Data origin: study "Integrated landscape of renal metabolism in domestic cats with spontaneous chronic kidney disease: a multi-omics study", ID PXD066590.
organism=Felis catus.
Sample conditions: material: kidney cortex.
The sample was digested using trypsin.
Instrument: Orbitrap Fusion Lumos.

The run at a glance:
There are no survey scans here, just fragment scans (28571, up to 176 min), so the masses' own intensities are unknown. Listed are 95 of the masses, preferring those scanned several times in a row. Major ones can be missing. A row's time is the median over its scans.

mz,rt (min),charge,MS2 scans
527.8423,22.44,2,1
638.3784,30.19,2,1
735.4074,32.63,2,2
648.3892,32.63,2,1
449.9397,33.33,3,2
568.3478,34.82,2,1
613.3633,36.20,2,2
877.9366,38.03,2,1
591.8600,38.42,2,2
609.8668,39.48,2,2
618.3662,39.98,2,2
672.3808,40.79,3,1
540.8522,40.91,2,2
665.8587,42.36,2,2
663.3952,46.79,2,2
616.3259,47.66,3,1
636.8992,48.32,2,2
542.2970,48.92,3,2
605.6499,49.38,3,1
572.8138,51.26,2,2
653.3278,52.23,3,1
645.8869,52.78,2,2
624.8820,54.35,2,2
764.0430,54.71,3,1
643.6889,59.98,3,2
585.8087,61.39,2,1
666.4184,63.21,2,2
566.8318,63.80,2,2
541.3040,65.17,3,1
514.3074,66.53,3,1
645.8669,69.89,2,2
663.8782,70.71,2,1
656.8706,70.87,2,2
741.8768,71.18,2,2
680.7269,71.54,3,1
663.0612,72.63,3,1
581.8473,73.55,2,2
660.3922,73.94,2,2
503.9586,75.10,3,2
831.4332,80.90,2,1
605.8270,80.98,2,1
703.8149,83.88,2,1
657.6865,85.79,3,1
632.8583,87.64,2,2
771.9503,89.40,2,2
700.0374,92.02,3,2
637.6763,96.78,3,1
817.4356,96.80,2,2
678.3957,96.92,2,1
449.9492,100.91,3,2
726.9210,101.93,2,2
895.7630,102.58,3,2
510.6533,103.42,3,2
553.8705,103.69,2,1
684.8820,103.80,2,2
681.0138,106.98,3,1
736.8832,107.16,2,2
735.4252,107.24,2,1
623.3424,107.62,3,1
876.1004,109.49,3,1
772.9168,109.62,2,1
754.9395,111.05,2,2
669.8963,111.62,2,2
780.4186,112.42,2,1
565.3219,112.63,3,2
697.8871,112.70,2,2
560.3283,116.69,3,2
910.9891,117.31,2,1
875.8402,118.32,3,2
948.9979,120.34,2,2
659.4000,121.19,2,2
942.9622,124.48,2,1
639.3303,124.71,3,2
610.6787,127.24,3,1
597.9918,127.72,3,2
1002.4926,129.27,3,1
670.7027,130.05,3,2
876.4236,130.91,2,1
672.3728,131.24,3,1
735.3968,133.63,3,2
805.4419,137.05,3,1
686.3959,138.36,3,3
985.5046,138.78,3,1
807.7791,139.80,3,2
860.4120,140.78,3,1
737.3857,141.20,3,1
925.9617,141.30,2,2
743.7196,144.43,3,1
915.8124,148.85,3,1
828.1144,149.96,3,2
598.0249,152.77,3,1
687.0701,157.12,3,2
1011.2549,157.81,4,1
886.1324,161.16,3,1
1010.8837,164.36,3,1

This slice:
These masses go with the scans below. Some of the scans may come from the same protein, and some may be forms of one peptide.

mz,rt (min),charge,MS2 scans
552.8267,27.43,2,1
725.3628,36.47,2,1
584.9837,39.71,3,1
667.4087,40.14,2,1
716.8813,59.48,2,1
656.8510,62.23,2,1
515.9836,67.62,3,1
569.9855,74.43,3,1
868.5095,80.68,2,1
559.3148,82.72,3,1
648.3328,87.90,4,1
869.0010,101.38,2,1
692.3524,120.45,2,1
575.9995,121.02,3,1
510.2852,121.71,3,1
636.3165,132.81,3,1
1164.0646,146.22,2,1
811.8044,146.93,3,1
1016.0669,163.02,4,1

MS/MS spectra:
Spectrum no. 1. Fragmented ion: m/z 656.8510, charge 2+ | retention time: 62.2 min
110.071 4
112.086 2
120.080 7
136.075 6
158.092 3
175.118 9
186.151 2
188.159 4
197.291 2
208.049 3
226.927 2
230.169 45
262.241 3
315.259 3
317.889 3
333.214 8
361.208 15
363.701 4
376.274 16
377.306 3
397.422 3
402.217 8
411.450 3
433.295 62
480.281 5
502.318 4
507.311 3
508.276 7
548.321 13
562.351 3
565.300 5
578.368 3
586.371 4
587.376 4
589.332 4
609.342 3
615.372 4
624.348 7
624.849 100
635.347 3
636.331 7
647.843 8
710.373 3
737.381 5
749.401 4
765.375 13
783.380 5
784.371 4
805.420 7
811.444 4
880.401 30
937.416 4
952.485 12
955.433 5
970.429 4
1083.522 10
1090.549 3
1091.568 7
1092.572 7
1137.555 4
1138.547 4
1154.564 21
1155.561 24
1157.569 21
Top hit: [TMT6plex]-MFGAEN[Deamidated]GK[TMT6plex]
ID confidence: very high
Not ruled out: none in contention
What each peak is:
110.071 4 ?
112.086 2 ?
120.080 7 immonium F
136.075 6 ?
158.092 3 ?
175.118 9 ?
186.151 2 ?
188.159 4 ?
197.291 2 ?
208.049 3 ?
226.927 2 ?
230.169 45 tag ion
262.241 3 ?
315.259 3 ?
317.889 3 ?
333.214 8 a1
361.208 15 b1
363.701 4 ?
376.274 16 y1
377.306 3 ?
397.422 3 ?
402.217 8 ?
411.450 3 ?
433.295 62 y2
480.281 5 a2
502.318 4 ?
507.311 3 ?
508.276 7 b2
548.321 13 y3
562.351 3 ?
565.300 5 b3
578.368 3 ?
586.371 4 ?
587.376 4 ?
589.332 4 ?
609.342 3 ?
615.372 4 ?
624.348 7 ?
624.849 100 ?
635.347 3 ?
636.331 7 b4
647.843 8 precursor-H2O^2+
710.373 3 ?
737.381 5 a5
749.401 4 ?
765.375 13 b5
783.380 5 ?
784.371 4 ?
805.420 7 y6
811.444 4 ?
880.401 30 b6
937.416 4 b7
952.485 12 y7
955.433 5 ?
970.429 4 ?
1083.522 10 ?
1090.549 3 ?
1091.568 7 ?
1092.572 7 ?
1137.555 4 ?
1138.547 4 ?
1154.564 21 ?
1155.561 24 ?
1157.569 21 ?

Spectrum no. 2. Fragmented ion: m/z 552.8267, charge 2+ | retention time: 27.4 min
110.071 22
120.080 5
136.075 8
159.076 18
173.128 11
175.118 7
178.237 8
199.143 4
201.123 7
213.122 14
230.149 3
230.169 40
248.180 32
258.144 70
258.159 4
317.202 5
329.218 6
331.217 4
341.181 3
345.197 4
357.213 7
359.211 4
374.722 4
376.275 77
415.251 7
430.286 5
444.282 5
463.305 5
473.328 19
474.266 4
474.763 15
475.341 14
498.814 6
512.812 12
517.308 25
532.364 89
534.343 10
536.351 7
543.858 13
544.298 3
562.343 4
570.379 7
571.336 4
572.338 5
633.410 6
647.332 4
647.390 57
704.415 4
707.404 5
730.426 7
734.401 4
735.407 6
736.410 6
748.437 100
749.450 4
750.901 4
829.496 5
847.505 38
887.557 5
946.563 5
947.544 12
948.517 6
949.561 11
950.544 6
Top hit: TGVVTDGVK[TMT6plex]
ID confidence: very high
Not ruled out: none in contention
What each peak is:
110.071 22 ?
120.080 5 ?
136.075 8 ?
159.076 18 b2
173.128 11 internal VT-CO
175.118 7 ?
178.237 8 ?
199.143 4 internal VV
201.123 7 internal VT
213.122 14 ?
230.149 3 a3
230.169 40 tag ion
248.180 32 ?
258.144 70 b3
258.159 4 ?
317.202 5 ?
329.218 6 a4
331.217 4 ?
341.181 3 ?
345.197 4 ?
357.213 7 b4
359.211 4 ?
374.722 4 y5^2+
376.275 77 y1
415.251 7 y6-H2O^2+
430.286 5 ?
444.282 5 ?
463.305 5 ?
473.328 19 ?
474.266 4 ?
474.763 15 ?
475.341 14 y2
498.814 6 ?
512.812 12 ?
517.308 25 ?
532.364 89 y3
534.343 10 ?
536.351 7 ?
543.858 13 ?
544.298 3 ?
562.343 4 ?
570.379 7 ?
571.336 4 ?
572.338 5 ?
633.410 6 ?
647.332 4 ?
647.390 57 y4
704.415 4 ?
707.404 5 ?
730.426 7 y5-H2O
734.401 4 ?
735.407 6 ?
736.410 6 ?
748.437 100 y5
749.450 4 ?
750.901 4 ?
829.496 5 y6-H2O
847.505 38 y6
887.557 5 ?
946.563 5 ?
947.544 12 ?
948.517 6 ?
949.561 11 ?
950.544 6 ?

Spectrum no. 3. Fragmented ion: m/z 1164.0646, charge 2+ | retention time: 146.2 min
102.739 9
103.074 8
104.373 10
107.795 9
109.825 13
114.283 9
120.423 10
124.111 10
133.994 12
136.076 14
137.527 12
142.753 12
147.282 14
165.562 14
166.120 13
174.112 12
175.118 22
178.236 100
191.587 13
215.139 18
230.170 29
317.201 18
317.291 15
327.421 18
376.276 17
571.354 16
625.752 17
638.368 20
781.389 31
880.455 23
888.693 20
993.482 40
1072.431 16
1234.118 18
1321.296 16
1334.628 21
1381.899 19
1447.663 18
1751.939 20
Top hit: [TMT6plex]-SFESTVGQGPDTYIYMFR
ID confidence: high
Not ruled out: none in contention
What each peak is:
102.739 9 ?
103.074 8 ?
104.373 10 ?
107.795 9 ?
109.825 13 ?
114.283 9 ?
120.423 10 ?
124.111 10 ?
133.994 12 ?
136.076 14 immonium Y
137.527 12 ?
142.753 12 ?
147.282 14 ?
165.562 14 ?
166.120 13 ?
174.112 12 ?
175.118 22 y1
178.236 100 ?
191.587 13 ?
215.139 18 ?
230.170 29 tag ion
317.201 18 b1
317.291 15 ?
327.421 18 ?
376.276 17 ?
571.354 16 ?
625.752 17 ?
638.368 20 ?
781.389 31 b5
880.455 23 b6
888.693 20 ?
993.482 40 y7
1072.431 16 ?
1234.118 18 ?
1321.296 16 ?
1334.628 21 b11
1381.899 19 ?
1447.663 18 y12
1751.939 20 ?

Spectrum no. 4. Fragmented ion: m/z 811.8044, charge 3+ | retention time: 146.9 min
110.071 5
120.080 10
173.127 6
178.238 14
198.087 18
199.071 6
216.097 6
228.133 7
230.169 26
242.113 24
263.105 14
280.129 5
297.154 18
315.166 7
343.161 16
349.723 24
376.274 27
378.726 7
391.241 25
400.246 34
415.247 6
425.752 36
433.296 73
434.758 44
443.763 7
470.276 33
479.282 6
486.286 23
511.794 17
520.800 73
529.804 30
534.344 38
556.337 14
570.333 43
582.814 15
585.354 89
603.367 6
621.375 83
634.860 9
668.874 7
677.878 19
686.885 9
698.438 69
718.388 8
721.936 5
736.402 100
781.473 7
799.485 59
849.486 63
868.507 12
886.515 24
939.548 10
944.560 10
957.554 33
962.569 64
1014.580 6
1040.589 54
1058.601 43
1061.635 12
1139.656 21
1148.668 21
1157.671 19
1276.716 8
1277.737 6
Top hit: [TMT6plex]-AGGAVLTSATVQSVLLDSTGK[TMT6plex]
ID confidence: very high
Not ruled out: none in contention
What each peak is:
110.071 5 ?
120.080 10 ?
173.127 6 ?
178.238 14 ?
198.087 18 internal QS-H2O
199.071 6 ?
216.097 6 internal QS
228.133 7 internal VQ
230.169 26 tag ion
242.113 24 ?
263.105 14 ?
280.129 5 ?
297.154 18 internal VQS-H2O
315.166 7 internal VQS
343.161 16 ?
349.723 24 ?
376.274 27 y1
378.726 7 ?
391.241 25 ?
400.246 34 ?
415.247 6 b3
425.752 36 ?
433.296 73 y2
434.758 44 ?
443.763 7 ?
470.276 33 ?
479.282 6 ?
486.286 23 b4
511.794 17 ?
520.800 73 ?
529.804 30 ?
534.344 38 y3
556.337 14 ?
570.333 43 ?
582.814 15 ?
585.354 89 b5
603.367 6 y4-H2O
621.375 83 y4
634.860 9 ?
668.874 7 ?
677.878 19 ?
686.885 9 ?
698.438 69 b6
718.388 8 y5-H2O
721.936 5 ?
736.402 100 y5
781.473 7 b7-H2O
799.485 59 b7
849.486 63 y6
868.507 12 b8-H2O
886.515 24 b8
939.548 10 b9-H2O
944.560 10 y7-H2O
957.554 33 b9
962.569 64 y7
1014.580 6 ?
1040.589 54 b10-H2O
1058.601 43 b10
1061.635 12 y8
1139.656 21 b11-H2O
1148.668 21 y9
1157.671 19 b11
1276.716 8 y10
1277.737 6 ?

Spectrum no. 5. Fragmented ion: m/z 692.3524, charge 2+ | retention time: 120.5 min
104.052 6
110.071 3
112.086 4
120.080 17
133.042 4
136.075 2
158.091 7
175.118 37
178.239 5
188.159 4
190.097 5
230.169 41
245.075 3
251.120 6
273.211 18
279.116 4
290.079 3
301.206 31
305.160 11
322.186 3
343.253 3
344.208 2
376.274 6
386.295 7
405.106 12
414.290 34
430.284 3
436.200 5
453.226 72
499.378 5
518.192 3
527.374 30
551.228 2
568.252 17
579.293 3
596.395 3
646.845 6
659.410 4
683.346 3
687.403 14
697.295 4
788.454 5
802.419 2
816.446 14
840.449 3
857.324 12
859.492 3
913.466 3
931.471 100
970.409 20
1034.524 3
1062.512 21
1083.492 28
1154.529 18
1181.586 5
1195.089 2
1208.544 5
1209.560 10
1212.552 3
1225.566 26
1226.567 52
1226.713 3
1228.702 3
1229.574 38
Top hit: [TMT6plex]-ALLC[Carbamidomethyl]EDMFR
ID confidence: very high
Not ruled out: none in contention
What each peak is:
104.052 6 immonium M
110.071 3 ?
112.086 4 immonium R-NH3
120.080 17 immonium F
133.042 4 immonium C(cam)
136.075 2 ?
158.091 7 y1-NH3
175.118 37 y1
178.239 5 ?
188.159 4 ?
190.097 5 ?
230.169 41 tag ion
245.075 3 internal ED
251.120 6 internal MF-CO
273.211 18 a1
279.116 4 internal MF
290.079 3 internal C[Carbamidomethyl]E
301.206 31 b1
305.160 11 y2-NH3
322.186 3 y2
343.253 3 ?
344.208 2 ?
376.274 6 ?
386.295 7 a2
405.106 12 internal C[Carbamidomethyl]ED
414.290 34 b2
430.284 3 ?
436.200 5 y3-NH3
453.226 72 y3
499.378 5 a3
518.192 3 internal LC[Carbamidomethyl]ED
527.374 30 b3
551.228 2 y4-NH3
568.252 17 y4
579.293 3 ?
596.395 3 ?
646.845 6 ?
659.410 4 a4
683.346 3 precursor-H2O^2+
687.403 14 b4
697.295 4 y5
788.454 5 a5
802.419 2 ?
816.446 14 b5
840.449 3 ?
857.324 12 y6
859.492 3 ?
913.466 3 b6-H2O
931.471 100 b6
970.409 20 y7
1034.524 3 ?
1062.512 21 b7
1083.492 28 y8
1154.529 18 ?
1181.586 5 ?
1195.089 2 ?
1208.544 5 ?
1209.560 10 ?
1212.552 3 ?
1225.566 26 ?
1226.567 52 ?
1226.713 3 ?
1228.702 3 ?
1229.574 38 ?

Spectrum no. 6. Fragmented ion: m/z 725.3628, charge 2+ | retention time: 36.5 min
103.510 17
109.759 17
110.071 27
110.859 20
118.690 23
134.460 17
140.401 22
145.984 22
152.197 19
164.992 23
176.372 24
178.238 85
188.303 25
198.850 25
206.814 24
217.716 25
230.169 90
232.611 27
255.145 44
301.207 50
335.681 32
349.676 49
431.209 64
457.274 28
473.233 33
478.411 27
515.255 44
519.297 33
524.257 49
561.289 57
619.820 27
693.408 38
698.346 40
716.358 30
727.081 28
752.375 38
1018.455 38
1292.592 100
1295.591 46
Top hit: [TMT6plex]-AMEHYVSMPR
ID confidence: very high
Not ruled out: none in contention
What each peak is:
103.510 17 ?
109.759 17 ?
110.071 27 immonium H
110.859 20 ?
118.690 23 ?
134.460 17 ?
140.401 22 ?
145.984 22 ?
152.197 19 ?
164.992 23 ?
176.372 24 ?
178.238 85 ?
188.303 25 ?
198.850 25 ?
206.814 24 ?
217.716 25 ?
230.169 90 tag ion
232.611 27 ?
255.145 44 y2-NH3
301.207 50 b1
335.681 32 ?
349.676 49 ?
431.209 64 b5^2+
457.274 28 ?
473.233 33 ?
478.411 27 ?
515.255 44 b7-H2O^2+
519.297 33 ?
524.257 49 b7^2+
561.289 57 b3
619.820 27 ?
693.408 38 ?
698.346 40 b4
716.358 30 precursor-H2O^2+
727.081 28 ?
752.375 38 y6
1018.455 38 ?
1292.592 100 ?
1295.591 46 ?

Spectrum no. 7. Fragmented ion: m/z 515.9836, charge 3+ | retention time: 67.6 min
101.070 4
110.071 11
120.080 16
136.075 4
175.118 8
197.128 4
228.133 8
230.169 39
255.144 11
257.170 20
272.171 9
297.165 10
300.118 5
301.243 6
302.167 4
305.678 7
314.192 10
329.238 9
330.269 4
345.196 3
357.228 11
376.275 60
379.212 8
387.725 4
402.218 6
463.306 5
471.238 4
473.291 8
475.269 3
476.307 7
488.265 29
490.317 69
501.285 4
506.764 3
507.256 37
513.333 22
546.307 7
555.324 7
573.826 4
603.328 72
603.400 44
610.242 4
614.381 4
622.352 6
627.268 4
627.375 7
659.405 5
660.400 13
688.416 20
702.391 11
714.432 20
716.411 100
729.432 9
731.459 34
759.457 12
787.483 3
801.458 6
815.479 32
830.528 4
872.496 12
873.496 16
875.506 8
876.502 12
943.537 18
Top hit: [TMT6plex]-TSGAGLVQINK[TMT6plex]
ID confidence: very high
Not ruled out: none in contention
What each peak is:
101.070 4 immonium Q
110.071 11 ?
120.080 16 ?
136.075 4 ?
175.118 8 ?
197.128 4 ?
228.133 8 internal VQ
230.169 39 tag ion
255.144 11 ?
257.170 20 ?
272.171 9 ?
297.165 10 ?
300.118 5 ?
301.243 6 ?
302.167 4 ?
305.678 7 ?
314.192 10 ?
329.238 9 ?
330.269 4 ?
345.196 3 ?
357.228 11 ?
376.275 60 y1
379.212 8 ?
387.725 4 ?
402.218 6 ?
463.306 5 ?
471.238 4 ?
473.291 8 y2-NH3
475.269 3 b3
476.307 7 ?
488.265 29 ?
490.317 69 y2
501.285 4 ?
506.764 3 ?
507.256 37 ?
513.333 22 ?
546.307 7 b4
555.324 7 ?
573.826 4 ?
603.328 72 b5
603.400 44 y3
610.242 4 ?
614.381 4 ?
622.352 6 ?
627.268 4 ?
627.375 7 ?
659.405 5 ?
660.400 13 ?
688.416 20 a6
702.391 11 ?
714.432 20 y4-NH3
716.411 100 b6
729.432 9 ?
731.459 34 y4
759.457 12 ?
787.483 3 a7
801.458 6 ?
815.479 32 b7
830.528 4 y5
872.496 12 ?
873.496 16 ?
875.506 8 ?
876.502 12 ?
943.537 18 b8

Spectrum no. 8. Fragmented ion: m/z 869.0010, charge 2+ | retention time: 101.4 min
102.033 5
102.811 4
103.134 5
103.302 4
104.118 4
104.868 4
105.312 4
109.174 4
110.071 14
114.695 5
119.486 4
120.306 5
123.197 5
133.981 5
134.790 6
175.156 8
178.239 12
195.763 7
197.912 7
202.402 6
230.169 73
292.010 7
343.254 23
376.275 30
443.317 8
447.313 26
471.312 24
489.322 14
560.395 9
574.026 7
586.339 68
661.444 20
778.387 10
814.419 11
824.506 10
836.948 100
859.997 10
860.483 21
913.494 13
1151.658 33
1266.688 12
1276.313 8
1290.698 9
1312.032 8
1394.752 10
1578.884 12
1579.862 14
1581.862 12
Top hit: [TMT6plex]-LQN[Deamidated]NNVYTIAK[TMT6plex]
ID confidence: very high
Not ruled out: none in contention
What each peak is:
102.033 5 ?
102.811 4 ?
103.134 5 ?
103.302 4 ?
104.118 4 ?
104.868 4 ?
105.312 4 ?
109.174 4 ?
110.071 14 ?
114.695 5 ?
119.486 4 ?
120.306 5 ?
123.197 5 ?
133.981 5 ?
134.790 6 ?
175.156 8 ?
178.239 12 ?
195.763 7 ?
197.912 7 ?
202.402 6 ?
230.169 73 tag ion
292.010 7 ?
343.254 23 b1
376.275 30 y1
443.317 8 a2
447.313 26 y2
471.312 24 b2
489.322 14 ?
560.395 9 y3
574.026 7 ?
586.339 68 b3
661.444 20 y4
778.387 10 ?
814.419 11 b5
824.506 10 y5
836.948 100 ?
859.997 10 precursor-H2O^2+
860.483 21 precursor-NH3^2+
913.494 13 b6
1151.658 33 y8
1266.688 12 y9
1276.313 8 ?
1290.698 9 b9
1312.032 8 ?
1394.752 10 y10
1578.884 12 ?
1579.862 14 ?
1581.862 12 ?

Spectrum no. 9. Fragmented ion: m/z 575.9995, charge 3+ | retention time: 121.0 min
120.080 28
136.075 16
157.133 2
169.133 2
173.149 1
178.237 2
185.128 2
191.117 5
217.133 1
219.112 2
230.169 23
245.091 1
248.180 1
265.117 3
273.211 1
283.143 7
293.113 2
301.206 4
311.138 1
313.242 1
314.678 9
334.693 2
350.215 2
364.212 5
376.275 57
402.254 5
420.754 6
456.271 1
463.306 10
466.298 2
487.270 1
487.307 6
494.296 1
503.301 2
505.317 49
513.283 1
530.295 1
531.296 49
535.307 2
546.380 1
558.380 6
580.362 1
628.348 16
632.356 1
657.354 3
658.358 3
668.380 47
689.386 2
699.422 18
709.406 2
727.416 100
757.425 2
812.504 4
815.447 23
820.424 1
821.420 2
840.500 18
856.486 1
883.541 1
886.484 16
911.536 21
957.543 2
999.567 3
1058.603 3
Top hit: [TMT6plex]-ATEPVIAFYEK[TMT6plex]
ID confidence: very high
Not ruled out: none in contention
What each peak is:
120.080 28 immonium F
136.075 16 immonium Y
157.133 2 internal IA-CO
169.133 2 ?
173.149 1 ?
178.237 2 ?
185.128 2 internal IA
191.117 5 internal AF-CO
217.133 1 ?
219.112 2 internal AF
230.169 23 tag ion
245.091 1 ?
248.180 1 ?
265.117 3 internal YE-CO
273.211 1 a1
283.143 7 internal FY-CO
293.113 2 internal YE
301.206 4 b1
311.138 1 internal FY
313.242 1 ?
314.678 9 ?
334.693 2 y3^2+
350.215 2 ?
364.212 5 ?
376.275 57 y1
402.254 5 b2
420.754 6 ?
456.271 1 ?
463.306 10 ?
466.298 2 ?
487.270 1 ?
487.307 6 y2-H2O
494.296 1 ?
503.301 2 a3
505.317 49 y2
513.283 1 b3-H2O
530.295 1 ?
531.296 49 b3
535.307 2 ?
546.380 1 ?
558.380 6 ?
580.362 1 ?
628.348 16 b4
632.356 1 ?
657.354 3 ?
658.358 3 ?
668.380 47 y3
689.386 2 ?
699.422 18 a5
709.406 2 b5-H2O
727.416 100 b5
757.425 2 ?
812.504 4 a6
815.447 23 y4
820.424 1 ?
821.420 2 ?
840.500 18 b6
856.486 1 ?
883.541 1 a7
886.484 16 y5
911.536 21 b7
957.543 2 ?
999.567 3 y6
1058.603 3 b8

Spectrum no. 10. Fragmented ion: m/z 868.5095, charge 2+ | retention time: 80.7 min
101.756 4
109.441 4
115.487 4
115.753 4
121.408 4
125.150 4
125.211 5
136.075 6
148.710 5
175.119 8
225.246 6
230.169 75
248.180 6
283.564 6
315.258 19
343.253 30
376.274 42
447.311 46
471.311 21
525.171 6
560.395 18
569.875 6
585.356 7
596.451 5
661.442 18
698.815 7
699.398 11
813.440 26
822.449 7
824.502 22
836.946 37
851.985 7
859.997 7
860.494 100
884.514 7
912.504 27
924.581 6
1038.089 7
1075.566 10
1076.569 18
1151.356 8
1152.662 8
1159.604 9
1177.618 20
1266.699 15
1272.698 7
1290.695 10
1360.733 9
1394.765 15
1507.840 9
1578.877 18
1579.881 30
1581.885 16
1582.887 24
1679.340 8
Relative to scan 8, this peptide measures about 0.98 Da lighter. The peaks in common include that scan's b1, b2, y1, y2, y3, y4 and y5. Moved by the same mass: scan 8's b3 to 585.356, b5 to 813.440, b6 to 912.504.
Top hit: [TMT6plex]-LQNNNVYTIAK[TMT6plex]
ID confidence: very high
Not ruled out: none in contention
What each peak is:
101.756 4 ?
109.441 4 ?
115.487 4 ?
115.753 4 ?
121.408 4 ?
125.150 4 ?
125.211 5 ?
136.075 6 immonium Y
148.710 5 ?
175.119 8 ?
225.246 6 ?
230.169 75 tag ion
248.180 6 ?
283.564 6 ?
315.258 19 a1
343.253 30 b1
376.274 42 y1
447.311 46 y2
471.311 21 b2
525.171 6 ?
560.395 18 y3
569.875 6 ?
585.356 7 b3
596.451 5 ?
661.442 18 y4
698.815 7 ?
699.398 11 b4
813.440 26 b5
822.449 7 ?
824.502 22 y5
836.946 37 ?
851.985 7 ?
859.997 7 precursor-NH3^2+
860.494 100 ?
884.514 7 a6
912.504 27 b6
924.581 6 ?
1038.089 7 ?
1075.566 10 b7
1076.569 18 ?
1151.356 8 ?
1152.662 8 ?
1159.604 9 b8-NH3
1177.618 20 ?
1266.699 15 ?
1272.698 7 ?
1290.695 10 ?
1360.733 9 b10
1394.765 15 ?
1507.840 9 ?
1578.877 18 ?
1579.881 30 ?
1581.885 16 ?
1582.887 24 ?
1679.340 8 ?

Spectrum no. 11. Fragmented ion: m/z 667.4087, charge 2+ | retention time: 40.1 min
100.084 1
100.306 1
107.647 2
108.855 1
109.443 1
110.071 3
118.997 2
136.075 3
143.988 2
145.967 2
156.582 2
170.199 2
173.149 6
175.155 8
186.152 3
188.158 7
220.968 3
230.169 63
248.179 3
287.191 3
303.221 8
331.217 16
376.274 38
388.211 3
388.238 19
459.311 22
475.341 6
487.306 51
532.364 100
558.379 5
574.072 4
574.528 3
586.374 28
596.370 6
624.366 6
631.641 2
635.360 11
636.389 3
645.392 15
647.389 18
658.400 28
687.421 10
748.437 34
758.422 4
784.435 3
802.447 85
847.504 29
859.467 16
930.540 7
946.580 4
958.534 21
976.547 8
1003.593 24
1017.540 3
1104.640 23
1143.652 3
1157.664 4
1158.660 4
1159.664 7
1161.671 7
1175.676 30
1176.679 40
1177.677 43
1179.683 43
Compared with scan 2, the neutral mass is about 229.16 Da heavier. The peaks in common include scan 2's y1, y2, y3, y4, y5 and y6. Shifted by that mass: scan 2's b2 to 388.238, b3 to 487.306, b4 to 586.374.
Top hit: [TMT6plex]-TGVVTDGVK[TMT6plex]
ID confidence: very high
Not ruled out: none in contention
What each peak is:
100.084 1 ?
100.306 1 ?
107.647 2 ?
108.855 1 ?
109.443 1 ?
110.071 3 ?
118.997 2 ?
136.075 3 ?
143.988 2 ?
145.967 2 ?
156.582 2 ?
170.199 2 ?
173.149 6 ?
175.155 8 ?
186.152 3 ?
188.158 7 ?
220.968 3 ?
230.169 63 tag ion
248.179 3 ?
287.191 3 ?
303.221 8 a1
331.217 16 b1
376.274 38 y1
388.211 3 ?
388.238 19 b2
459.311 22 a3
475.341 6 y2
487.306 51 b3
532.364 100 y3
558.379 5 a4
574.072 4 ?
574.528 3 ?
586.374 28 b4
596.370 6 ?
624.366 6 ?
631.641 2 ?
635.360 11 ?
636.389 3 ?
645.392 15 ?
647.389 18 y4
658.400 28 precursor-H2O^2+
687.421 10 b5
748.437 34 y5
758.422 4 ?
784.435 3 b6-H2O
802.447 85 b6
847.504 29 y6
859.467 16 b7
930.540 7 a8
946.580 4 y7
958.534 21 b8
976.547 8 ?
1003.593 24 y8
1017.540 3 ?
1104.640 23 ?
1143.652 3 ?
1157.664 4 ?
1158.660 4 ?
1159.664 7 ?
1161.671 7 ?
1175.676 30 ?
1176.679 40 ?
1177.677 43 ?
1179.683 43 ?

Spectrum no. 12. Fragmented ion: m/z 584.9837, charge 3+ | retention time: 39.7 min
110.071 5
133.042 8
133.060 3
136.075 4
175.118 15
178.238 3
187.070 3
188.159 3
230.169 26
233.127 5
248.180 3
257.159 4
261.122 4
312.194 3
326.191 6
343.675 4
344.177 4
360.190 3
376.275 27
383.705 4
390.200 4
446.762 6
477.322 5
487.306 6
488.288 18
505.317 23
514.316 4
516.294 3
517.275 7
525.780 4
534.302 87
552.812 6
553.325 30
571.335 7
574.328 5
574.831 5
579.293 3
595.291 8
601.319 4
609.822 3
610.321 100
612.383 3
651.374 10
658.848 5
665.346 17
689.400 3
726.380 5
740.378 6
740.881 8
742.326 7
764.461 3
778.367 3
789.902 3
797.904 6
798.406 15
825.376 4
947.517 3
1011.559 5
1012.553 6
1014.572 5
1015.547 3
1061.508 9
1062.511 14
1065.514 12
Top hit: [TMT6plex]-C[Carbamidomethyl]LK[TMT6plex]DEDPYVR
ID confidence: very high
Not ruled out: none in contention
What each peak is:
110.071 5 ?
133.042 8 immonium C(cam)
133.060 3 ?
136.075 4 immonium Y
175.118 15 y1
178.238 3 ?
187.070 3 ?
188.159 3 ?
230.169 26 tag ion
233.127 5 internal PY-CO
248.180 3 ?
257.159 4 y2-NH3
261.122 4 internal PY
312.194 3 ?
326.191 6 ?
343.675 4 ?
344.177 4 ?
360.190 3 internal PYV
376.275 27 ?
383.705 4 ?
390.200 4 b1
446.762 6 ?
477.322 5 ?
487.306 6 ?
488.288 18 b4^2+
505.317 23 ?
514.316 4 ?
516.294 3 y4-H2O
517.275 7 y4-NH3
525.780 4 ?
534.302 87 y4
552.812 6 b5^2+
553.325 30 ?
571.335 7 ?
574.328 5 ?
574.831 5 ?
579.293 3 ?
595.291 8 ?
601.319 4 b6-H2O^2+
609.822 3 ?
610.321 100 b6^2+
612.383 3 ?
651.374 10 ?
658.848 5 b7^2+
665.346 17 ?
689.400 3 ?
726.380 5 ?
740.378 6 b8^2+
740.881 8 b8^2+ M+1
742.326 7 ?
764.461 3 ?
778.367 3 y6
789.902 3 ?
797.904 6 ?
798.406 15 ?
825.376 4 ?
947.517 3 ?
1011.559 5 ?
1012.553 6 ?
1014.572 5 ?
1015.547 3 ?
1061.508 9 ?
1062.511 14 ?
1065.514 12 ?

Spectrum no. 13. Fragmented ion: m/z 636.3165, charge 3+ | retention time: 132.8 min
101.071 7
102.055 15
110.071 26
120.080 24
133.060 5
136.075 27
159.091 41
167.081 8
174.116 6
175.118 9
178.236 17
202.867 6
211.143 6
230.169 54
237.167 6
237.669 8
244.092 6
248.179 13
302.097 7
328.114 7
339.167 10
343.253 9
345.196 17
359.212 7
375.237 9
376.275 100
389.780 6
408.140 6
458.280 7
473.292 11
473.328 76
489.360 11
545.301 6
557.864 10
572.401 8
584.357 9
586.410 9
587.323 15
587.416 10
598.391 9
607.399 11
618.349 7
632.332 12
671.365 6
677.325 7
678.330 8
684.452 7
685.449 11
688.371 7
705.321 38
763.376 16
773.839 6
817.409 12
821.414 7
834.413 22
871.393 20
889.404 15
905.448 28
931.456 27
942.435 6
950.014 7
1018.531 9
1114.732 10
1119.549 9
Top hit: [TMT6plex]-EWC[Carbamidomethyl]PSLAAMQESLR
ID confidence: very high
Not ruled out: none in contention
What each peak is:
101.071 7 immonium Q
102.055 15 immonium E
110.071 26 ?
120.080 24 ?
133.060 5 ?
136.075 27 ?
159.091 41 immonium W
167.081 8 ?
174.116 6 ?
175.118 9 y1
178.236 17 ?
202.867 6 ?
211.143 6 ?
230.169 54 tag ion
237.167 6 ?
237.669 8 ?
244.092 6 ?
248.179 13 ?
302.097 7 ?
328.114 7 ?
339.167 10 ?
343.253 9 ?
345.196 17 ?
359.212 7 b1
375.237 9 y3
376.275 100 ?
389.780 6 ?
408.140 6 ?
458.280 7 ?
473.292 11 ?
473.328 76 ?
489.360 11 ?
545.301 6 ?
557.864 10 ?
572.401 8 ?
584.357 9 ?
586.410 9 ?
587.323 15 ?
587.416 10 ?
598.391 9 ?
607.399 11 ?
618.349 7 ?
632.332 12 y5
671.365 6 ?
677.325 7 a3
678.330 8 ?
684.452 7 ?
685.449 11 ?
688.371 7 ?
705.321 38 b3
763.376 16 y6
773.839 6 ?
817.409 12 ?
821.414 7 ?
834.413 22 y7
871.393 20 b5-H2O
889.404 15 b5
905.448 28 y8
931.456 27 ?
942.435 6 ?
950.014 7 ?
1018.531 9 y9
1114.732 10 ?
1119.549 9 ?

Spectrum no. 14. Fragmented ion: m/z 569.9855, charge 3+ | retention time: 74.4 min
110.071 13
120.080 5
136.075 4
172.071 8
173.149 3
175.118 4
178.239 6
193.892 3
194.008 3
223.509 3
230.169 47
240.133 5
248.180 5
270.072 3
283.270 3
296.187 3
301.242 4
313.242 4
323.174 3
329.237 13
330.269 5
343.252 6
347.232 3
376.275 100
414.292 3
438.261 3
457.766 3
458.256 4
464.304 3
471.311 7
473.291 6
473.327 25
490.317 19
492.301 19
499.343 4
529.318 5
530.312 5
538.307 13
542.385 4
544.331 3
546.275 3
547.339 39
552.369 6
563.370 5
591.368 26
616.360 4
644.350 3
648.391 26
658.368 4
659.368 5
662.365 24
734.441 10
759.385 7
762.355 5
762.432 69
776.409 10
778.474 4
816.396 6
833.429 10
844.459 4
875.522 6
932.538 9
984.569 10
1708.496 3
Top hit: [TMT6plex]-VYVGNLGNN[Deamidated]GNK[TMT6plex]
ID confidence: very high
Not ruled out: none in contention
What each peak is:
110.071 13 ?
120.080 5 ?
136.075 4 immonium Y
172.071 8 internal GN
173.149 3 ?
175.118 4 ?
178.239 6 ?
193.892 3 ?
194.008 3 ?
223.509 3 ?
230.169 47 tag ion
240.133 5 ?
248.180 5 ?
270.072 3 ?
283.270 3 ?
296.187 3 ?
301.242 4 a1
313.242 4 ?
323.174 3 y4-NH3^2+
329.237 13 b1
330.269 5 ?
343.252 6 ?
347.232 3 ?
376.275 100 y1
414.292 3 ?
438.261 3 ?
457.766 3 ?
458.256 4 ?
464.304 3 a2
471.311 7 ?
473.291 6 y2-NH3
473.327 25 ?
490.317 19 y2
492.301 19 b2
499.343 4 ?
529.318 5 ?
530.312 5 y3-NH3
538.307 13 ?
542.385 4 ?
544.331 3 ?
546.275 3 ?
547.339 39 y3
552.369 6 ?
563.370 5 a3
591.368 26 b3
616.360 4 ?
644.350 3 ?
648.391 26 b4
658.368 4 ?
659.368 5 ?
662.365 24 y4
734.441 10 a5
759.385 7 y5-NH3
762.355 5 ?
762.432 69 b5
776.409 10 y5
778.474 4 ?
816.396 6 y6-NH3
833.429 10 y6
844.459 4 ?
875.522 6 b6
932.538 9 b7
984.569 10 ?
1708.496 3 ?

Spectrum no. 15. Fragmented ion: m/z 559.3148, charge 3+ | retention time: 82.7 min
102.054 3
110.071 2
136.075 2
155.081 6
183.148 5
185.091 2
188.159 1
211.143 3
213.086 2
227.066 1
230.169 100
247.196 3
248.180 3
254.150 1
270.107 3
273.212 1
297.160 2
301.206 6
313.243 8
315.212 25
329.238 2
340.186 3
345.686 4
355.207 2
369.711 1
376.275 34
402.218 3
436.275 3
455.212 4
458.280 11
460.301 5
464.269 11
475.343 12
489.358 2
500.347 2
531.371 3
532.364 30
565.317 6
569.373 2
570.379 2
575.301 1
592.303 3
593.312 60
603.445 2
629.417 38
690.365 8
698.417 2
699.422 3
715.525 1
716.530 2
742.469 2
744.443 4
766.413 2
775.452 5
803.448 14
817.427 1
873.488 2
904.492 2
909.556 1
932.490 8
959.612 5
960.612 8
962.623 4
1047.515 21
Top hit: [TMT6plex]-AYEPLEDPGVK[TMT6plex]
ID confidence: very high
Not ruled out: none in contention
What each peak is:
102.054 3 immonium E
110.071 2 ?
136.075 2 immonium Y
155.081 6 internal PG
183.148 5 internal PL-CO
185.091 2 internal DP-CO
188.159 1 ?
211.143 3 internal PL
213.086 2 internal DP
227.066 1 ?
230.169 100 tag ion
247.196 3 ?
248.180 3 ?
254.150 1 internal PGV
270.107 3 internal DPG
273.212 1 a1
297.160 2 ?
301.206 6 b1
313.243 8 ?
315.212 25 y4^2+
329.238 2 ?
340.186 3 internal EPL
345.686 4 ?
355.207 2 ?
369.711 1 ?
376.275 34 y1
402.218 3 ?
436.275 3 a2
455.212 4 internal PLED
458.280 11 ?
460.301 5 ?
464.269 11 b2
475.343 12 y2
489.358 2 ?
500.347 2 ?
531.371 3 ?
532.364 30 y3
565.317 6 a3
569.373 2 ?
570.379 2 ?
575.301 1 b3-H2O
592.303 3 ?
593.312 60 b3
603.445 2 ?
629.417 38 y4
690.365 8 b4
698.417 2 ?
699.422 3 ?
715.525 1 ?
716.530 2 ?
742.469 2 ?
744.443 4 y5
766.413 2 ?
775.452 5 a5
803.448 14 b5
817.427 1 ?
873.488 2 y6
904.492 2 a6
909.556 1 ?
932.490 8 b6
959.612 5 ?
960.612 8 ?
962.623 4 ?
1047.515 21 b7

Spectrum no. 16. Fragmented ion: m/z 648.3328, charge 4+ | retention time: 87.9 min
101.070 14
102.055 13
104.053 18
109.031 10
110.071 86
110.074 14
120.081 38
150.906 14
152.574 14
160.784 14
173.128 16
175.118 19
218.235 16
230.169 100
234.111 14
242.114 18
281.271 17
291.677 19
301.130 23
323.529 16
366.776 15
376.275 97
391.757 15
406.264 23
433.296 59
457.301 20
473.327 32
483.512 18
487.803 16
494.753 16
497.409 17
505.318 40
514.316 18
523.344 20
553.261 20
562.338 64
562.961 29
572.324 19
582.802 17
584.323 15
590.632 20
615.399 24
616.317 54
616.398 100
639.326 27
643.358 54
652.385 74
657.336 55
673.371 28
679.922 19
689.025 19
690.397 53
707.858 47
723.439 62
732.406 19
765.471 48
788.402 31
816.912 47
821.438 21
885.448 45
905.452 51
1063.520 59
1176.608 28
Top hit: [TMT6plex]-NGLEFDTGIHYVGHMQEGK[TMT6plex]
ID confidence: very high
Not ruled out: none in contention
What each peak is:
101.070 14 immonium Q
102.055 13 immonium E
104.053 18 immonium M
109.031 10 ?
110.071 86 immonium H
110.074 14 ?
120.081 38 immonium F
150.906 14 ?
152.574 14 ?
160.784 14 ?
173.128 16 ?
175.118 19 ?
218.235 16 ?
230.169 100 tag ion
234.111 14 ?
242.114 18 ?
281.271 17 ?
291.677 19 ?
301.130 23 internal HY
323.529 16 ?
366.776 15 ?
376.275 97 y1
391.757 15 ?
406.264 23 ?
433.296 59 y2
457.301 20 ?
473.327 32 ?
483.512 18 ?
487.803 16 ?
494.753 16 ?
497.409 17 ?
505.318 40 ?
514.316 18 b3
523.344 20 ?
553.261 20 ?
562.338 64 y3
562.961 29 ?
572.324 19 ?
582.802 17 ?
584.323 15 ?
590.632 20 b14^3+
615.399 24 ?
616.317 54 ?
616.398 100 ?
639.326 27 y9^2+
643.358 54 b4
652.385 74 ?
657.336 55 b10^2+
673.371 28 y4-NH3
679.922 19 ?
689.025 19 ?
690.397 53 y4
707.858 47 y10^2+
723.439 62 ?
732.406 19 ?
765.471 48 ?
788.402 31 b12^2+
816.912 47 b13^2+
821.438 21 y5
885.448 45 b14^2+
905.452 51 b6
1063.520 59 b8
1176.608 28 b9

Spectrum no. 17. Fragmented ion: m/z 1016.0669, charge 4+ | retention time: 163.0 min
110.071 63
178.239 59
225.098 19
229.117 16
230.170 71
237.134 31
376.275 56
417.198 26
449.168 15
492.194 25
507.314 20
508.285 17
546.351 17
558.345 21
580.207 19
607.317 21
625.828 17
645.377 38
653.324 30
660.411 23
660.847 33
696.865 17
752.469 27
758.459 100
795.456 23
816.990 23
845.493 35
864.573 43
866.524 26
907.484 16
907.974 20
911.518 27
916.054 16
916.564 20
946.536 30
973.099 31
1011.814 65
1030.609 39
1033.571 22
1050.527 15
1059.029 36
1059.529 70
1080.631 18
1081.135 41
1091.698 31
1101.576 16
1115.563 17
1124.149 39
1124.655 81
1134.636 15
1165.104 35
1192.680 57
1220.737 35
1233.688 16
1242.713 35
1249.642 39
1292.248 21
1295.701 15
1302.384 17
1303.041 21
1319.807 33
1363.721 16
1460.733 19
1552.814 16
Top hit: no reliable match

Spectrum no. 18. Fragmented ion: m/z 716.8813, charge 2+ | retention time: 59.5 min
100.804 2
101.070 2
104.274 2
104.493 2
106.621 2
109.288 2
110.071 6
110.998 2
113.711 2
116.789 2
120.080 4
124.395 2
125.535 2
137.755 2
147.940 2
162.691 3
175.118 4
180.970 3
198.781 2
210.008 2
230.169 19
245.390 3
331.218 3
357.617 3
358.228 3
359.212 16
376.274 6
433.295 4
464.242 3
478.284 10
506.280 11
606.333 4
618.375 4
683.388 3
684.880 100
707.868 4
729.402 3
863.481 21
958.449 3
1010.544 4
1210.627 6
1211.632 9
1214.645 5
Top hit: [TMT6plex]-EFPM[Oxidation]YSGK[TMT6plex]
ID confidence: very high
Not ruled out: none in contention
What each peak is:
100.804 2 ?
101.070 2 ?
104.274 2 ?
104.493 2 ?
106.621 2 ?
109.288 2 ?
110.071 6 ?
110.998 2 ?
113.711 2 ?
116.789 2 ?
120.080 4 immonium F
124.395 2 ?
125.535 2 ?
137.755 2 ?
147.940 2 ?
162.691 3 ?
175.118 4 ?
180.970 3 ?
198.781 2 ?
210.008 2 ?
230.169 19 tag ion
245.390 3 ?
331.218 3 a1
357.617 3 ?
358.228 3 ?
359.212 16 b1
376.274 6 y1
433.295 4 y2
464.242 3 y6^2+
478.284 10 a2
506.280 11 b2
606.333 4 ?
618.375 4 ?
683.388 3 y4
684.880 100 precursor-CH4SO^2+
707.868 4 precursor-H2O^2+
729.402 3 ?
863.481 21 y6-CH4SO
958.449 3 ?
1010.544 4 y7-CH4SO
1210.627 6 ?
1211.632 9 ?
1214.645 5 ?

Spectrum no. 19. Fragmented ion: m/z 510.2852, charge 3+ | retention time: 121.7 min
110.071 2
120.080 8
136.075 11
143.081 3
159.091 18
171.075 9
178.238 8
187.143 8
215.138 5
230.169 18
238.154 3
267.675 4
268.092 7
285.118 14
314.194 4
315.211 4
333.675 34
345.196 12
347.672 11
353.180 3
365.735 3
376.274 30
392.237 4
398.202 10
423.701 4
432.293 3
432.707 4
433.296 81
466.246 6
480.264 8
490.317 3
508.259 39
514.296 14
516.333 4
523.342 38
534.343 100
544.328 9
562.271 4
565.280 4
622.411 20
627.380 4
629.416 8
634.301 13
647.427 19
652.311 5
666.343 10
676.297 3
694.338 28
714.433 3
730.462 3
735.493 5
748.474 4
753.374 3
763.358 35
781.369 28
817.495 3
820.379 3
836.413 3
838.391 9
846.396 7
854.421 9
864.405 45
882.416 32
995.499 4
Top hit: [TMT6plex]-DYWSTLTGK[TMT6plex]
ID confidence: very high
Not ruled out: none in contention
What each peak is:
110.071 2 ?
120.080 8 ?
136.075 11 immonium Y
143.081 3 ?
159.091 18 immonium W
171.075 9 ?
178.238 8 ?
187.143 8 internal TL-CO
215.138 5 internal TL
230.169 18 tag ion
238.154 3 ?
267.675 4 y3^2+
268.092 7 ?
285.118 14 ?
314.194 4 ?
315.211 4 y4-H2O^2+
333.675 34 ?
345.196 12 b1
347.672 11 ?
353.180 3 ?
365.735 3 y5-H2O^2+
376.274 30 y1
392.237 4 ?
398.202 10 ?
423.701 4 ?
432.293 3 ?
432.707 4 ?
433.296 81 y2
466.246 6 ?
480.264 8 a2
490.317 3 ?
508.259 39 b2
514.296 14 ?
516.333 4 y3-H2O
523.342 38 ?
534.343 100 y3
544.328 9 ?
562.271 4 ?
565.280 4 ?
622.411 20 ?
627.380 4 ?
629.416 8 y4-H2O
634.301 13 ?
647.427 19 y4
652.311 5 ?
666.343 10 a3
676.297 3 ?
694.338 28 b3
714.433 3 ?
730.462 3 y5-H2O
735.493 5 ?
748.474 4 y5
753.374 3 a4
763.358 35 b4-H2O
781.369 28 b4
817.495 3 y6-H2O
820.379 3 ?
836.413 3 ?
838.391 9 ?
846.396 7 ?
854.421 9 a5
864.405 45 b5-H2O
882.416 32 b5
995.499 4 b6

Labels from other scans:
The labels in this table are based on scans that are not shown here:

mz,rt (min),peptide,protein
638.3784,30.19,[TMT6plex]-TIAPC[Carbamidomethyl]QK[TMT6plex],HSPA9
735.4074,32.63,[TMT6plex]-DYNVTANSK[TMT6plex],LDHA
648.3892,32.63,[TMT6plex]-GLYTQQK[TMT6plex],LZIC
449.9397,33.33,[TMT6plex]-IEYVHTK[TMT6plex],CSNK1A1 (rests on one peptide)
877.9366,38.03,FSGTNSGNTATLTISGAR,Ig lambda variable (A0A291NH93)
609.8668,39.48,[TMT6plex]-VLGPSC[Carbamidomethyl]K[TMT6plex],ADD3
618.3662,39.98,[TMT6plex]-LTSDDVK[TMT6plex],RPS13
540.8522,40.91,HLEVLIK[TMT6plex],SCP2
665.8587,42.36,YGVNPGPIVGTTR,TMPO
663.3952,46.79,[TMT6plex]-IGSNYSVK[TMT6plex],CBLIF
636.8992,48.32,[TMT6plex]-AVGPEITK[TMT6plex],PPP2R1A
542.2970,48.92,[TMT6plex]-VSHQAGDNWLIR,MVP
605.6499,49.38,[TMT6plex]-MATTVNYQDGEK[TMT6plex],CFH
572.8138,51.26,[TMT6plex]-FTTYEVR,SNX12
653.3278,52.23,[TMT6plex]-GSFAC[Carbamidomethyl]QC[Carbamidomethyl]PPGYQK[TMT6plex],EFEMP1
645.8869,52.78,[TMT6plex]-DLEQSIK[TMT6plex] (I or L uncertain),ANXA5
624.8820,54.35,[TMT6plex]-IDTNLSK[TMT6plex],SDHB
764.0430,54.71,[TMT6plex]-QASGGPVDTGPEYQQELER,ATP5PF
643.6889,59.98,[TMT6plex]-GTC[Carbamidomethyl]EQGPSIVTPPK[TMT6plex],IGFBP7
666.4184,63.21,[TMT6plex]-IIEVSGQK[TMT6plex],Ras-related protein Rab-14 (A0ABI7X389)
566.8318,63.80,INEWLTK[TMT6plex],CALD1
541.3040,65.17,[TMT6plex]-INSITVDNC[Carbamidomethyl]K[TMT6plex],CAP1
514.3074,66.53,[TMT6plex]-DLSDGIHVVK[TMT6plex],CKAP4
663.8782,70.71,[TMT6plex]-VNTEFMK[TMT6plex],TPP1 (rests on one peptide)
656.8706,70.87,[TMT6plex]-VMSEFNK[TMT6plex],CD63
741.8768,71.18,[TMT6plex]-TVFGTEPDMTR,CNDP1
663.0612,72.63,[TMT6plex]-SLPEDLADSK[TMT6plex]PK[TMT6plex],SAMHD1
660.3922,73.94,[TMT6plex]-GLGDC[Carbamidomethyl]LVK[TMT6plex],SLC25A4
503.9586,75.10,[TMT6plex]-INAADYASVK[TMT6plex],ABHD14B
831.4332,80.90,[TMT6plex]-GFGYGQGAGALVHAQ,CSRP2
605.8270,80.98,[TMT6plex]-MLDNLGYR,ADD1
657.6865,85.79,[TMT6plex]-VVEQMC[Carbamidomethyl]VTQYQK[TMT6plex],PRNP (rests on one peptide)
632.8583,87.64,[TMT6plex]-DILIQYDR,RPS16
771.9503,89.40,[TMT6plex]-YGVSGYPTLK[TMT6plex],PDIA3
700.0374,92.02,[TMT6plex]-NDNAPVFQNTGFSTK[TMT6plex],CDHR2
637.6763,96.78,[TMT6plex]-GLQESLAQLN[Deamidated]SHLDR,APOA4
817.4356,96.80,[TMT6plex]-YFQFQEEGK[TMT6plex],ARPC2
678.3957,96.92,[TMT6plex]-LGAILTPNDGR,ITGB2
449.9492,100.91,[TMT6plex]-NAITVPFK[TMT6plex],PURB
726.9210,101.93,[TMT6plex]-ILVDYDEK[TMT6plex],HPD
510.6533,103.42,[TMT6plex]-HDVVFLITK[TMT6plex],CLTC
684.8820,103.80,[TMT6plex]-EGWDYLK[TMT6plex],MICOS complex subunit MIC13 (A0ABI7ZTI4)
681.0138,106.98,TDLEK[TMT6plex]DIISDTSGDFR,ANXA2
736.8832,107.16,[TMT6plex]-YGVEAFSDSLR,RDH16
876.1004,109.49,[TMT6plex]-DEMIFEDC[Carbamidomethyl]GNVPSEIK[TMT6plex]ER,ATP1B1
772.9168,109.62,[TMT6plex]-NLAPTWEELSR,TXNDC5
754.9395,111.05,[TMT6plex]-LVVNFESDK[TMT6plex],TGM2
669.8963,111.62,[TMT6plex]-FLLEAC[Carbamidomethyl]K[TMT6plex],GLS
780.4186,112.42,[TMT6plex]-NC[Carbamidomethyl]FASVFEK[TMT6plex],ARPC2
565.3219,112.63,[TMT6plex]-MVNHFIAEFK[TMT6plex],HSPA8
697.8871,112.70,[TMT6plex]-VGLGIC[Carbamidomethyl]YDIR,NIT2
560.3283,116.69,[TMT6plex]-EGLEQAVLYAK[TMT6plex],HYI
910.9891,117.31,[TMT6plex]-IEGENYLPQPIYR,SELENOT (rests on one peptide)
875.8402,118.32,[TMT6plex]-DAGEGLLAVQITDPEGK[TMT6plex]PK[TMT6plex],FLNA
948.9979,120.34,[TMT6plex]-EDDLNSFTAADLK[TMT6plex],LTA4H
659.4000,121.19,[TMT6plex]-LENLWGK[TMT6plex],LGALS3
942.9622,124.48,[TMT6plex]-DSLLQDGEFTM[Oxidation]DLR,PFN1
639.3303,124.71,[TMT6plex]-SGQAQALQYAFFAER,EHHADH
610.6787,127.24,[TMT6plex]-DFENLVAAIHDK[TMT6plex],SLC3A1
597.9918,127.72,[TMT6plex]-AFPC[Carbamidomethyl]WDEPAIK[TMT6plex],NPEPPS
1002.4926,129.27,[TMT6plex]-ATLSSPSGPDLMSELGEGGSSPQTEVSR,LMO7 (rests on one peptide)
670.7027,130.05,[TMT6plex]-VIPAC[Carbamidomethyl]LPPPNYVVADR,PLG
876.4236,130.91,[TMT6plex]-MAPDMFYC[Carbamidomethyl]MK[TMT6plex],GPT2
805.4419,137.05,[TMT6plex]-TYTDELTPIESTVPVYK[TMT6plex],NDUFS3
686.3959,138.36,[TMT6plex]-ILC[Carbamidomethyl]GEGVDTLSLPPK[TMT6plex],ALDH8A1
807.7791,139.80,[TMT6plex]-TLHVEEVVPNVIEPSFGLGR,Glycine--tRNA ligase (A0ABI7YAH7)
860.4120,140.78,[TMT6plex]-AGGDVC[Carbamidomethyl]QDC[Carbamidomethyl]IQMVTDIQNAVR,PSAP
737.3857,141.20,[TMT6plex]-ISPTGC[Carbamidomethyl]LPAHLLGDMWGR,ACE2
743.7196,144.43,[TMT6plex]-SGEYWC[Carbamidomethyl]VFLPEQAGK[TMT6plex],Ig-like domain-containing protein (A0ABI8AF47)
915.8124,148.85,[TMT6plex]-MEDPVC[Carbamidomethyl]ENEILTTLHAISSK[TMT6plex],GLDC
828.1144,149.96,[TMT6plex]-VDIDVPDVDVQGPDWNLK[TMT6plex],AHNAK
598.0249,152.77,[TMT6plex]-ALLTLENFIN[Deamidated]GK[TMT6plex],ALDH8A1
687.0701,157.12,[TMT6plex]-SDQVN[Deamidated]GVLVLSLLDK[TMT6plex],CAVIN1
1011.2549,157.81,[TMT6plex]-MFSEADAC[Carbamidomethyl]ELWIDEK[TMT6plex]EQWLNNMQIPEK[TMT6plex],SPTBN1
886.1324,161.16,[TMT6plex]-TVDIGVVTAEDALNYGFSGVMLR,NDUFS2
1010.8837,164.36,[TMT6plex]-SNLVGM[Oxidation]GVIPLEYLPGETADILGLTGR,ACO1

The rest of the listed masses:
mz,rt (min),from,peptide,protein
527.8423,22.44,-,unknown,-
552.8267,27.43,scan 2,TGVVTDGVK[TMT6plex],Etfb
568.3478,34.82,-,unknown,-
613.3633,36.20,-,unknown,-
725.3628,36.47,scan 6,[TMT6plex]-AMEHYVSMPR,RETSAT
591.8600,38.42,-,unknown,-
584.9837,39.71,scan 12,[TMT6plex]-C[Carbamidomethyl]LK[TMT6plex]DEDPYVR,AP2B1
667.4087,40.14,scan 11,[TMT6plex]-TGVVTDGVK[TMT6plex],Etfb
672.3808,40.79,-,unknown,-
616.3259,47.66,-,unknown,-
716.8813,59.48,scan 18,[TMT6plex]-EFPM[Oxidation]YSGK[TMT6plex],RETSAT
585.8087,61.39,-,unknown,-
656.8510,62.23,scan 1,[TMT6plex]-MFGAEN[Deamidated]GK[TMT6plex],TALDO1
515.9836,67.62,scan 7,[TMT6plex]-TSGAGLVQINK[TMT6plex],M6PR
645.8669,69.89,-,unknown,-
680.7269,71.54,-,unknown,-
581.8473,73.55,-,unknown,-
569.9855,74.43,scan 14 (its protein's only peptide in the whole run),[TMT6plex]-VYVGNLGNN[Deamidated]GNK[TMT6plex],SRSF3 (rests on one peptide)
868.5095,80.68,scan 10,[TMT6plex]-LQNNNVYTIAK[TMT6plex],AP2B1
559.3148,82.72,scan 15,[TMT6plex]-AYEPLEDPGVK[TMT6plex],TALDO1
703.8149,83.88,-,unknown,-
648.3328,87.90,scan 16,[TMT6plex]-NGLEFDTGIHYVGHMQEGK[TMT6plex],RETSAT
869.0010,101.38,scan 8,[TMT6plex]-LQN[Deamidated]NNVYTIAK[TMT6plex],AP2B1
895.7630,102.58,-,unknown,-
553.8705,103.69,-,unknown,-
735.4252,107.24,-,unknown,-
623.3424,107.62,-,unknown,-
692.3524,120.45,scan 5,[TMT6plex]-ALLC[Carbamidomethyl]EDMFR,FAAH
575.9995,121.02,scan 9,[TMT6plex]-ATEPVIAFYEK[TMT6plex],AK1
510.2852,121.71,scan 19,[TMT6plex]-DYWSTLTGK[TMT6plex],APOC3
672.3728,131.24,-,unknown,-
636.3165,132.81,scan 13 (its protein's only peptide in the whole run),[TMT6plex]-EWC[Carbamidomethyl]PSLAAMQESLR,GADD45GIP1 (rests on one peptide)
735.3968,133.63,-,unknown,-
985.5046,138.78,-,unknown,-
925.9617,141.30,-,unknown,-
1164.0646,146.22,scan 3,[TMT6plex]-SFESTVGQGPDTYIYMFR,M6PR
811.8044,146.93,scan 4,[TMT6plex]-AGGAVLTSATVQSVLLDSTGK[TMT6plex],RETSAT
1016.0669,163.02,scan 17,unknown,-

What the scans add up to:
- Scans 1 and 15: 2 peptides of Transaldolase (TALDO1, A0ABI7W701). These scans cover residues 232-242 and 357-364 of its 364 residues.
- Scans 3 and 7: 2 peptides of MRH domain-containing protein (M6PR, A0ABI7ZR65). These scans cover residues 136-153 and 162-172 of its 426 residues.
- Scans 4, 6, 16 and 18: 4 peptides of All-trans-retinol 13,14-reductase (RETSAT, A0ABI7W0M5). These scans cover residues 115-133, 169-176, 313-333 and 422-431 of its 611 residues.
- Scans 8, 10 and 12: 2 peptides of AP complex subunit beta (AP2B1, A0ABI7YT77). These scans cover residues 129-138 and 882-892 of its 951 residues.